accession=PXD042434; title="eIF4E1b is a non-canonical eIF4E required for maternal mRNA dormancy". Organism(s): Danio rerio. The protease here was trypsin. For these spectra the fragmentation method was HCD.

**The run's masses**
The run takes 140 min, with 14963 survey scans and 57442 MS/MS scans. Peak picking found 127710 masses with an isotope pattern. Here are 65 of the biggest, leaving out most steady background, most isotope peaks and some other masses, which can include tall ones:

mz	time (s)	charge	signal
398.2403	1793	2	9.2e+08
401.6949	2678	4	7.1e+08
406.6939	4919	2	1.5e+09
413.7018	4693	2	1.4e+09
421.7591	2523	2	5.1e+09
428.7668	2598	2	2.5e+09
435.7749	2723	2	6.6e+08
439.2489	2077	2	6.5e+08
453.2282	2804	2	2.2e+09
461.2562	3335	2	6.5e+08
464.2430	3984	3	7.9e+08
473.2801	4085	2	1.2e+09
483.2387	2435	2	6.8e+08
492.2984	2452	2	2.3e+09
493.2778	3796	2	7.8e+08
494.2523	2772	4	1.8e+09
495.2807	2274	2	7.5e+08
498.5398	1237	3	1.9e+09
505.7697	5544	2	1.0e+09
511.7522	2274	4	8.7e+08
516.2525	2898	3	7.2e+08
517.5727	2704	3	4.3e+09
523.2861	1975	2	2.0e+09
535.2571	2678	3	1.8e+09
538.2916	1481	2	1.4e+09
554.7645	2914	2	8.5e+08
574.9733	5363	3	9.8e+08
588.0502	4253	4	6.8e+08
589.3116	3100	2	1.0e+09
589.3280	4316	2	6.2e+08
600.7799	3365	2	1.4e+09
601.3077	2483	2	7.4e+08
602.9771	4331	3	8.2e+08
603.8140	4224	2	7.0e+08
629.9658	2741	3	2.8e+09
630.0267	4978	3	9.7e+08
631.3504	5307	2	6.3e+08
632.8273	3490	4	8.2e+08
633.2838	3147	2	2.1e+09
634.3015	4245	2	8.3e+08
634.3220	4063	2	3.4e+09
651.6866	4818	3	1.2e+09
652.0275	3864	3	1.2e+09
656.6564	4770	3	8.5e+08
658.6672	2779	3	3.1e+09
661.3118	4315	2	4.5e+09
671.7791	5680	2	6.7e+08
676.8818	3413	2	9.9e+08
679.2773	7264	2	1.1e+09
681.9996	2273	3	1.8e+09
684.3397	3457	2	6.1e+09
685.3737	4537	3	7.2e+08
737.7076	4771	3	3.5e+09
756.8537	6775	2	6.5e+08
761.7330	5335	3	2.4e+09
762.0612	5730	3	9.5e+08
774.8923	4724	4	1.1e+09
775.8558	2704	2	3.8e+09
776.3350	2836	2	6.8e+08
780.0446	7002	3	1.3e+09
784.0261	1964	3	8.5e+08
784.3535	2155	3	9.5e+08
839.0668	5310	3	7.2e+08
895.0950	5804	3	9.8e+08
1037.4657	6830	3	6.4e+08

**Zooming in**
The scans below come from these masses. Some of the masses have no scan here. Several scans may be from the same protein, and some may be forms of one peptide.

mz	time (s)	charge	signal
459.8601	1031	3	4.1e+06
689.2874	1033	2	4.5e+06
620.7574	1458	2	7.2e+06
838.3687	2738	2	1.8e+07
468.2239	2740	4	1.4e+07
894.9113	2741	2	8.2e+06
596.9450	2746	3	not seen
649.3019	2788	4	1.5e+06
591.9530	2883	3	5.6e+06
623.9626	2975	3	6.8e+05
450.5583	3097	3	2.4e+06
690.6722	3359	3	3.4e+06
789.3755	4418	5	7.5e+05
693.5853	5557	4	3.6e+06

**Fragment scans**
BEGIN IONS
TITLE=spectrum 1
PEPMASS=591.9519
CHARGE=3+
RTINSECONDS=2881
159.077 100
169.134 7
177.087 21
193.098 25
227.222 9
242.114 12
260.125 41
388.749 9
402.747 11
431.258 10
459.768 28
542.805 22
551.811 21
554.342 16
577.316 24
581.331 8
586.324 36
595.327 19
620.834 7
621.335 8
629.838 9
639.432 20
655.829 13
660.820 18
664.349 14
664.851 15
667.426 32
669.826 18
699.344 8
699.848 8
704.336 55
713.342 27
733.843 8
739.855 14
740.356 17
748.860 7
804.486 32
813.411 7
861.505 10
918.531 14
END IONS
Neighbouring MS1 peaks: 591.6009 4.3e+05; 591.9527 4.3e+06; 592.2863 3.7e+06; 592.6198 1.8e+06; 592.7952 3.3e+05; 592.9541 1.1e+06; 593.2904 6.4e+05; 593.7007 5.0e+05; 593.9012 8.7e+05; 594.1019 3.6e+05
Proposed sequence: RVLGQLHGGPSSC[+45.9877]SATGT [0.90]
Ions assigned: y2-H2O 159.08, b14-H2O++ 704.34, y3-H2O 260.13, b12-H2O++ 586.32, b7 804.49, b6 667.43, b9++ 459.77, b14++ 713.34, b11-H2O++ 542.81, b11++ 551.81, y2 177.09, a6 639.43, b12++ 595.33, b13-H2O++ 660.82, b13++ 669.83, b15-H2O++ 13C 740.36, b5 554.34, b9 918.53, b15-H2O++ 739.86, int. GPS 242.11, b7++ 402.75, b8 861.51, b8++ 431.26, b15++ 748.86

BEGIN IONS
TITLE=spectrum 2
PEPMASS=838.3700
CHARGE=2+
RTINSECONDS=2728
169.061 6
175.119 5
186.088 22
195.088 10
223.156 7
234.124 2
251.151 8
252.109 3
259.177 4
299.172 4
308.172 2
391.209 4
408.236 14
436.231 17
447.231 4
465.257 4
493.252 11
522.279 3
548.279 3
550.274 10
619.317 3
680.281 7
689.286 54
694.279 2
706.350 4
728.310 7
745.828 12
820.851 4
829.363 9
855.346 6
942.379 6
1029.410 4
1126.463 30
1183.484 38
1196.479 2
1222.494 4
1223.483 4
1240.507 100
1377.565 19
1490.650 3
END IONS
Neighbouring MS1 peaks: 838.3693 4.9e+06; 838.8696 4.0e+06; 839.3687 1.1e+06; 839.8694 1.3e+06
Proposed sequence: GQLHGGPSSC[+45.9877]SATGTNR [0.90]
Ions assigned: y13 1240.51, y14++ 689.29, y12 1183.48, y11 1126.46, b2 186.09, y14 1377.57, b4 436.23, a4 408.24, y15++ 745.83, b5 493.25, b6 550.27, int. HG 195.09, precursor-H2O++ 829.36, int. LH 251.15, y14-H2O++ 680.28, int. LH-CO 223.16, y9 942.38, b2-NH3 169.06, y8 855.35, y1 175.12, b3 299.17, y7 706.35, a5 465.26, y13-NH3 1223.48, y4 447.23, y10 1029.41, y13-H2O 1222.49, y5 548.28, a6 522.28, y15 1490.65, int. HGG 252.11, y6 619.32, int. LHG 308.17

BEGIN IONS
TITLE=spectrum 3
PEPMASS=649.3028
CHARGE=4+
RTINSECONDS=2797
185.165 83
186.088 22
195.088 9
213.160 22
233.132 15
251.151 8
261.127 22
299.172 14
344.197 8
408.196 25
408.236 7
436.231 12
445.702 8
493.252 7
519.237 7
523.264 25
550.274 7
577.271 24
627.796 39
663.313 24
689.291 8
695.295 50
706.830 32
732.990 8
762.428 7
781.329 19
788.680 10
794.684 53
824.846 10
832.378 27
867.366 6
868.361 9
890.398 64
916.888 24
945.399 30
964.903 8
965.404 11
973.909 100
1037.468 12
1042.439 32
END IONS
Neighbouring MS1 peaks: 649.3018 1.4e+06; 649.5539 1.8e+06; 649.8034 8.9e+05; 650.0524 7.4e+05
Proposed sequence: VLGQLHGGPSSC[+45.9877]SATGTNRSDQYGR [0.90]
Ions assigned: y19++ 973.91, a2 185.17, y23+++ 794.68, y20+++ 695.30, y11++ 627.80, y20++ 1042.44, y13++ 706.83, y18++ 945.40, y24+++ 832.38, y4 523.26, y12++ 663.31, y17++ 916.89, y10++ 577.27, int. GQ 186.09, b2 213.16, y14++ 781.33, int. LGQ 299.17, int. GQLH 436.23, y19-NH3++ 965.40, y15++ 824.85, y16++ 868.36, int. HG 195.09, int. LH 251.15, y21+++ 732.99, b7-H2O++ 344.20, y19-H2O++ 964.90, b8 762.43

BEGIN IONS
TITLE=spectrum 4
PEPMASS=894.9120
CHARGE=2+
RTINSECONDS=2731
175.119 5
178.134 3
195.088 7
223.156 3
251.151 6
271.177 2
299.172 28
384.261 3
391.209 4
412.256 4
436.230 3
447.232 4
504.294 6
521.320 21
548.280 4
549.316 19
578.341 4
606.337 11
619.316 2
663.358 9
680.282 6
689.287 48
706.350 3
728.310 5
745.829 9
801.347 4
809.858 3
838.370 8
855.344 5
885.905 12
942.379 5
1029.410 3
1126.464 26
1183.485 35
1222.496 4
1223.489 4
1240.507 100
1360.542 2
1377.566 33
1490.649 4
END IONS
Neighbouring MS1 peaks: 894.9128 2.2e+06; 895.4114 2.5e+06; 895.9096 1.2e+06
Against scan 2, this peptide measures about 113.08 Da heavier. Recurring here: that scan's y10, y11, y12, y13, y14, y14++, y15 and y15++. Shifted by that mass: that scan's b2 to 299.17 (b3 here), b3 to 412.26 (b4 here), b4 to 549.32 (b5 here), b5 to 606.34 (b6 here), b6 to 663.36 (b7 here).
Proposed sequence: LGQLHGGPSSC[+45.9877]SATGTNR [0.90]
Ions assigned: y13 1240.51, y14++ 689.29, y12 1183.49, y14 1377.57, b3 299.17, y11 1126.46, a5 521.32, b5 549.32, precursor-H2O++ 885.91, b6 606.34, y15++ 745.83, b7 663.36, y17++ 838.37, int. HG 195.09, int. LH 251.15, y14-H2O++ 680.28, y1 175.12, y9 942.38, y8 855.34, y13-NH3 1223.49, b4 412.26, y16-NH3++ 801.35, y4 447.23, y15 1490.65, y5 548.28, y13-H2O 1222.50, a6 578.34, y7 706.35, int. GQLH 436.23, y16++ 809.86, a4 384.26, int. LH-CO 223.16, y10 1029.41, a3 271.18, y6 619.32, y14-NH3 1360.54

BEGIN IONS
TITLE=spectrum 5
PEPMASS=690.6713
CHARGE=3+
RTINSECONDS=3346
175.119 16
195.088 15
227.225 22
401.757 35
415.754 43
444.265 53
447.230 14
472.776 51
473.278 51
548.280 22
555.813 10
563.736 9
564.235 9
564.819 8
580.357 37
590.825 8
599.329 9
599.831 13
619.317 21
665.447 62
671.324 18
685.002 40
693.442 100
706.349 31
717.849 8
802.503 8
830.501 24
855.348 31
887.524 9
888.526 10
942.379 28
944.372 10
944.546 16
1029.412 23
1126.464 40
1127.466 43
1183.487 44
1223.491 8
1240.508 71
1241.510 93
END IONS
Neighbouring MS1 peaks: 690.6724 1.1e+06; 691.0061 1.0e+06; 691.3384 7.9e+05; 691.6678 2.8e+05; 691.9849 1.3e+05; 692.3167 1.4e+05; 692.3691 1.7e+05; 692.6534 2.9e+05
Proposed sequence: [+26.0157]-RVLGQLHGGPSSC[+45.9877]SATGTNR [0.35] / anything else [0.65]
Ions assigned: b6 693.44, y13 13C 1241.51, y13 1240.51, a6 665.45, b8++ 444.27, b9++ 13C 473.28, b9++ 472.78, y12 1183.49, y11 13C 1127.47, b7++ 415.75, precursor-NH3+++ 685.00, y11 1126.46, b5 580.36, y7 706.35, y8 855.35, y9 942.38, b7 830.50, y10 1029.41, y5 548.28, y6 619.32, y1 175.12, b9 944.55, int. HG 195.09, y4 447.23, b12-H2O++ 13C 599.83, b11-H2O++ 555.81, b8 13C 888.53, y11++ 13C 564.24, y11++ 563.74, b12-H2O++ 599.33, b8 887.52, a7 802.50, b11++ 564.82, y13-NH3 1223.49

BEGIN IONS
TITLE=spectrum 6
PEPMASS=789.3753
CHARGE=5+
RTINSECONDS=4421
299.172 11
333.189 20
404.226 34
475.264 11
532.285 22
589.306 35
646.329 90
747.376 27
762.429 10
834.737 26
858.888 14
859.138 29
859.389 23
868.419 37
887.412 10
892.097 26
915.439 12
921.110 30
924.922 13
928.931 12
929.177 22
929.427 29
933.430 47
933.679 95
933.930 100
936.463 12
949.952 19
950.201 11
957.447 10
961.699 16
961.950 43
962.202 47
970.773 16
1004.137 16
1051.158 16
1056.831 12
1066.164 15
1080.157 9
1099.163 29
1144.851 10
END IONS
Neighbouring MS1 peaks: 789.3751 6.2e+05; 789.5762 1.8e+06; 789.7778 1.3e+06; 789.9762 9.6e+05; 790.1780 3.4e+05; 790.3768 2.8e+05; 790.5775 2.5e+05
Proposed sequence: VLGQLHGGPSSC[+45.9877]SATGTNRSDQYGRVFTSWTGGGAAASR [0.90]
Ions assigned: y8 646.33, y25+++ 868.42, y7 589.31, y4 404.23, y27+++ 921.11, y33+++ 1099.16, y9 747.38, y26+++ 892.10, y24+++ 834.74, y6 532.29, y3 333.19, y28+++ 970.77, b29+++ 1004.14, b30+++ 1066.16, y10-H2O 915.44, y18++ 936.46, y5 475.26, int. LGQ 299.17, y34+++ 1144.85, b8 762.43, y32+++ 1080.16

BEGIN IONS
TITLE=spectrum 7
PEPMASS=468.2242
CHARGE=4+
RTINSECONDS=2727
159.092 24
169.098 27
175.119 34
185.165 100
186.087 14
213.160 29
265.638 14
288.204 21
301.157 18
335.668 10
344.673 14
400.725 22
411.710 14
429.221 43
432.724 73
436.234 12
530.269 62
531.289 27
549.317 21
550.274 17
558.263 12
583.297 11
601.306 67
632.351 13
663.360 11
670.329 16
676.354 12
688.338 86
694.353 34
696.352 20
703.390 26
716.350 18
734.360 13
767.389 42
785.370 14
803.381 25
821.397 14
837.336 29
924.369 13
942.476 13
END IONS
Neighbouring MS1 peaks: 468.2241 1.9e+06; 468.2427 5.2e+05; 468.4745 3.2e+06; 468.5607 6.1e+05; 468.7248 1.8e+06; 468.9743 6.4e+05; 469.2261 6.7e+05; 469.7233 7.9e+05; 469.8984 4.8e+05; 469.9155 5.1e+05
Proposed sequence: VLGQLHGGPSSC[+45.9877]SATGT[-18.0106]NR [0.35] / anything else [0.65]
Ions assigned: a2 185.17, y7 688.34, y6 601.31, y5 530.27, y4 429.22, y1 175.12, b2 213.16, y8 837.34, y6++ 301.16, y7-H2O 670.33, y5++ 265.64, y7++ 344.67, int. GQ 186.09, y9 924.37, int. GQLH 436.23, y6-H2O 583.30, y7-H2O++ 335.67

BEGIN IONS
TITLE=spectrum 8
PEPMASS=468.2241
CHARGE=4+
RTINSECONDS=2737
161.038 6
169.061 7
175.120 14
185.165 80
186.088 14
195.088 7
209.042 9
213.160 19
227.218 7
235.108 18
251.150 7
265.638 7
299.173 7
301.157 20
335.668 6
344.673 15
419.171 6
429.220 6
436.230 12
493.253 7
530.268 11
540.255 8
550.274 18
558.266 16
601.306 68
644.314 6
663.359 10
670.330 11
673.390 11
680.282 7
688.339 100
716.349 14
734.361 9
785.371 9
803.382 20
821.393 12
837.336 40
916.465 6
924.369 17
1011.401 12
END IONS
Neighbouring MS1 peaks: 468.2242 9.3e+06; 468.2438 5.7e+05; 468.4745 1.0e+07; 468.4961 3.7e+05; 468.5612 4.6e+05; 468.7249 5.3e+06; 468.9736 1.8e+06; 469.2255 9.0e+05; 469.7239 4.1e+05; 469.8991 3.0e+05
Proposed sequence: VLGQLHGGPSSC[+45.9877]SATGT[-18.0106]NR [0.30] / VLGQLHGGPSSC[+45.9877]SAT[-18.0106]GTNR [0.05] / anything else [0.65]
Localization is not certain.
Ions assigned (best match): y7 688.34, a2 185.17, y6 601.31, y8 837.34, y6++ 301.16, b2 213.16, y9 924.37, y7++ 344.67, y1 175.12, int. GQ 186.09, y10 1011.40, int. GQLH 436.23, y7-H2O 670.33, y5 530.27, int. HG 195.09, y14++ 680.28, int. LH 251.15, int. LGQ 299.17, y5++ 265.64, y7-H2O++ 335.67, y8++ 419.17, y4 429.22

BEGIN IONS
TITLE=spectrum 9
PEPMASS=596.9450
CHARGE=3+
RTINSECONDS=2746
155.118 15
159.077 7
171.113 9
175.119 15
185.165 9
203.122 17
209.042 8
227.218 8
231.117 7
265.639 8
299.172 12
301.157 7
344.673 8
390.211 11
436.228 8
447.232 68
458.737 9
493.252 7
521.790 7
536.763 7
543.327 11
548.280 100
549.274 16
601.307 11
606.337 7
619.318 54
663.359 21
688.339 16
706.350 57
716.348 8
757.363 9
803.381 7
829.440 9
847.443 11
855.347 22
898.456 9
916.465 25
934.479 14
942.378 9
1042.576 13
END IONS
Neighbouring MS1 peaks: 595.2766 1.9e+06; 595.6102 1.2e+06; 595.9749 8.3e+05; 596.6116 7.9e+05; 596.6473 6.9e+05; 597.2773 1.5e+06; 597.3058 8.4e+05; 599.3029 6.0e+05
Same neutral mass as scan 4, in a different charge state and at about the same time. The peaks in common include that scan's b7, y1, y4, y5, y6, y7, y8 and y9.
Proposed sequence: LGQLHGGPSSC[+45.9877]SATGTNR [0.90]
Ions assigned: y5 548.28, y4 447.23, y7 706.35, y6 619.32, b10-H2O 916.47, y8 855.35, b7 663.36, y7-H2O 688.34, y1 175.12, b10 934.48, b3 299.17, y6-H2O 601.31, y3 390.21, b9 847.44, y9 942.38, b9-H2O 829.44, b10-H2O++ 458.74, b2 171.11, y7-H2O++ 344.67, y5-H2O++ 265.64, y6-H2O++ 301.16, b6 606.34, int. SA 159.08

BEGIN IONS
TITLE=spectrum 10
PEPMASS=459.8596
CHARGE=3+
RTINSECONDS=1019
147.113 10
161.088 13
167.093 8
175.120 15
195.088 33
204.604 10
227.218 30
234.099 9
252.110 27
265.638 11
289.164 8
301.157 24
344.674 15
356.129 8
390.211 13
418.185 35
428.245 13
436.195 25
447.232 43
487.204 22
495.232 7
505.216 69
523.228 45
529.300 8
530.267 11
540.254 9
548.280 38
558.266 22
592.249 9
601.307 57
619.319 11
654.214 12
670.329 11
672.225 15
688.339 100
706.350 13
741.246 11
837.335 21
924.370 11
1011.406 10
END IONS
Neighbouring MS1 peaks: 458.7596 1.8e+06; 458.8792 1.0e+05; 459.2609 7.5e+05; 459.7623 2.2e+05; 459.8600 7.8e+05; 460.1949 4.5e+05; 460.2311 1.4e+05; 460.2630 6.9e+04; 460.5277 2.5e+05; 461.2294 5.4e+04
Compared with scan 2, this peptide measures about 298.17 Da lighter. Recurring here: that scan's y1, y4, y5, y6 and y7. Shifted by that mass: scan 2's b5 to 195.09 (b2 here), b6 to 252.11 (b3 here).
Proposed sequence: HGGPSSC[+45.9877]SATGTNR [0.90]
Ions assigned: y7-H2O 688.34, b6-H2O 505.22, y6-H2O 601.31, b6 523.23, y4 447.23, y5 548.28, b5-H2O 418.19, b2 195.09, b3 252.11, b5 436.20, y6-H2O++ 301.16, y8-H2O 837.34, b7 672.23, y7-H2O++ 344.67, y1 175.12, y7 706.35, y3 390.21, b7-H2O 654.21, y5-H2O 530.27, y6 619.32, b8-H2O 741.25, y5-H2O++ 265.64, y9-H2O 924.37, y10-H2O 1011.41, b3-H2O 234.10, y12++ 592.25, a2 167.09, y2 289.16, a6 495.23

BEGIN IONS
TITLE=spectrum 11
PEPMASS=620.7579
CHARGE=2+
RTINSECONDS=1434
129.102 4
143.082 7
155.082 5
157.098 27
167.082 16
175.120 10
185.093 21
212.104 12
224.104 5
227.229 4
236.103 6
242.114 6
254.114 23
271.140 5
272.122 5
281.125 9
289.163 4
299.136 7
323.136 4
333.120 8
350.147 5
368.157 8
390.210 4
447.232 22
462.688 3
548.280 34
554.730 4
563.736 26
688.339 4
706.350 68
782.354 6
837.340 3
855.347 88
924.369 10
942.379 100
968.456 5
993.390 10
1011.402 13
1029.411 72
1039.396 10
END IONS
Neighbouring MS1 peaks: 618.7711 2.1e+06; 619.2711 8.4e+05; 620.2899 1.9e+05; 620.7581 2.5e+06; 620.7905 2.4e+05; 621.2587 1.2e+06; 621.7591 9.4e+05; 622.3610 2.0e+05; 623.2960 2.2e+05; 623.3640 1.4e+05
Relative to scan 10, the neutral mass is about 137.06 Da lighter. Recurring here: that scan's y1, y2, y3, y4, y5 and y7. Shifted by that mass: scan 10's b5 to 299.14 (b4 here).
Proposed sequence: GGPSSC[+45.9877]SATGTNR [0.90]
Ions assigned: y9 942.38, y8 855.35, y10 1029.41, y7 706.35, y5 548.28, int. PS-CO 157.10, y11++ 563.74, y4 447.23, int. PS 185.09, int. PS-H2O 167.08, y10-H2O 1011.40, b3 212.10, y1 175.12, y9-H2O 924.37, b4-H2O 281.13, b5-H2O 368.16, b4 299.14, int. GPS 242.11, int. GPS-H2O 224.10, a4 271.14, int. GP 155.08, y2 289.16, y11-H2O++ 554.73, y3 390.21, y7-H2O 688.34, y9-H2O++ 462.69, y8-H2O 837.34

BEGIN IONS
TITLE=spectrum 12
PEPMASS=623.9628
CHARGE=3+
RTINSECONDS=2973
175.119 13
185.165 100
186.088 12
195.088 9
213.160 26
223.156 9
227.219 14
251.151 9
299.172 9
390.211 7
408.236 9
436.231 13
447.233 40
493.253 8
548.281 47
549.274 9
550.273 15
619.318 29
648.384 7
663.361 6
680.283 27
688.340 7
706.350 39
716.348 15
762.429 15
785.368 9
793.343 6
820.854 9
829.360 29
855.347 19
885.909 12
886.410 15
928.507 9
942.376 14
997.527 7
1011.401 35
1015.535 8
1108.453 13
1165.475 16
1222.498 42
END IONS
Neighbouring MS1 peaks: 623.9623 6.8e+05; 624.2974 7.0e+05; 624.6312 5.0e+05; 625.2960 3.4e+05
Proposed sequence: VLGQLHGGPS[-18.0106]SC[+45.9877]SATGTNR [0.40] / anything else [0.60]
Ions assigned: a2 185.17, y5 548.28, y13 1222.50, y4 447.23, y7 706.35, y10 1011.40, y17++ 829.36, y6 619.32, y14++ 680.28, b2 213.16, y8 855.35, y12 1165.48, y18++ 13C 886.41, b8 762.43, y9 942.38, y11 1108.45, int. GQLH 436.23, y1 175.12, int. GQ 186.09, y18++ 885.91, b10 928.51, int. LH-CO 223.16, int. HG 195.09, int. LGQ 299.17, y17-NH3++ 820.85, int. LH 251.15, b11 1015.54, b6 648.38, b11-H2O 997.53, y7-H2O 688.34, y3 390.21

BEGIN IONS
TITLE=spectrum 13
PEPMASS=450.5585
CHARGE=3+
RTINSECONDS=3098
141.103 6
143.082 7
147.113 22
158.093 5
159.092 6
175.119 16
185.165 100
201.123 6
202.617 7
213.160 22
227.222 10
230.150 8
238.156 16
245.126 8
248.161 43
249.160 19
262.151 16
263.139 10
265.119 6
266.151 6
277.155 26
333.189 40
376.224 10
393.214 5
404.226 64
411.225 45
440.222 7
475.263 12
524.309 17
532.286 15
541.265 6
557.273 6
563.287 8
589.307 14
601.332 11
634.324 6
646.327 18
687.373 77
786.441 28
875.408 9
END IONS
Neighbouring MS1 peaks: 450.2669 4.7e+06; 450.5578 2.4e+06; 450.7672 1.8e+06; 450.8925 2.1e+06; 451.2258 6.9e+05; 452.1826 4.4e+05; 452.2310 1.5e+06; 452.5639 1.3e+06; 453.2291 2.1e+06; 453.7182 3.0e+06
Proposed sequence: VFT(-h2o)SWTGGGAAASR [0.35] / VFTSWT(-h2o)GGGAAASR [0.35] / VFTS(-h2o)WTGGGAAASR [0.20] / anything else [0.10]
Localization is not certain.
Ions assigned (best match): y4 404.23, y3 333.19, y8 646.33, y1 175.12, y2 262.15, y6 532.29, y7 589.31, y5 475.26, b9 875.41, y2-NH3 245.13, y4++ 202.62, Imm-W 159.09, y1-NH3 158.09

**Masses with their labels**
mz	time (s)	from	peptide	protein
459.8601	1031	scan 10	HGGPSSC[+45.9877]SATGTNR	Protease 1 (P15636) of Achromobacter lyticus, a contaminant
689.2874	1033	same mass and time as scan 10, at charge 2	HGGPSSC[+45.9877]SATGTNR	Protease 1 (P15636) of Achromobacter lyticus, a contaminant
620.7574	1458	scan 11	GGPSSC[+45.9877]SATGTNR	Protease 1 (P15636) of Achromobacter lyticus, a contaminant
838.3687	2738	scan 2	GQLHGGPSSC[+45.9877]SATGTNR	Protease 1 (P15636) of Achromobacter lyticus, a contaminant
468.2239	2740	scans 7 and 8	VLGQLHGGPSSC[+45.9877]SATGT[-18.0106]NR (only a guess)	Protease 1 (P15636) of Achromobacter lyticus, a contaminant, if the peptide is right
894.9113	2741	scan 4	LGQLHGGPSSC[+45.9877]SATGTNR	Protease 1 (P15636) of Achromobacter lyticus, a contaminant
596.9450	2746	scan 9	LGQLHGGPSSC[+45.9877]SATGTNR	Protease 1 (P15636) of Achromobacter lyticus, a contaminant
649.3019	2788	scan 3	VLGQLHGGPSSC[+45.9877]SATGTNRSDQYGR	Protease 1 (P15636) of Achromobacter lyticus, a contaminant
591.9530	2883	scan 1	RVLGQLHGGPSSC[+45.9877]SATGT	Protease 1 (P15636) of Achromobacter lyticus, a contaminant
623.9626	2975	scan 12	VLGQLHGGPS[-18.0106]SC[+45.9877]SATGTNR (only a guess)	Protease 1 (P15636) of Achromobacter lyticus, a contaminant, if the peptide is right
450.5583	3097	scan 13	VFT(-h2o)SWTGGGAAASR (site uncertain)	Protease 1 (P15636) of Achromobacter lyticus, a contaminant
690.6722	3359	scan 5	[+26.0157]-RVLGQLHGGPSSC[+45.9877]SATGTNR (only a guess)	Protease 1 (P15636) of Achromobacter lyticus, a contaminant, if the peptide is right
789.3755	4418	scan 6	VLGQLHGGPSSC[+45.9877]SATGTNRSDQYGRVFTSWTGGGAAASR	Protease 1 (P15636) of Achromobacter lyticus, a contaminant
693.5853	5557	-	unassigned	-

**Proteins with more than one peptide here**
- Scans 1, 2, 3, 4, 6, 9, 10, 11 and 13: 8 peptides of Protease 1 (P15636, Achromobacter lyticus), a common contaminant. These scans cover residues 409-448 of its 653 residues. Scans 5, 7, 8 and 12 may belong here too.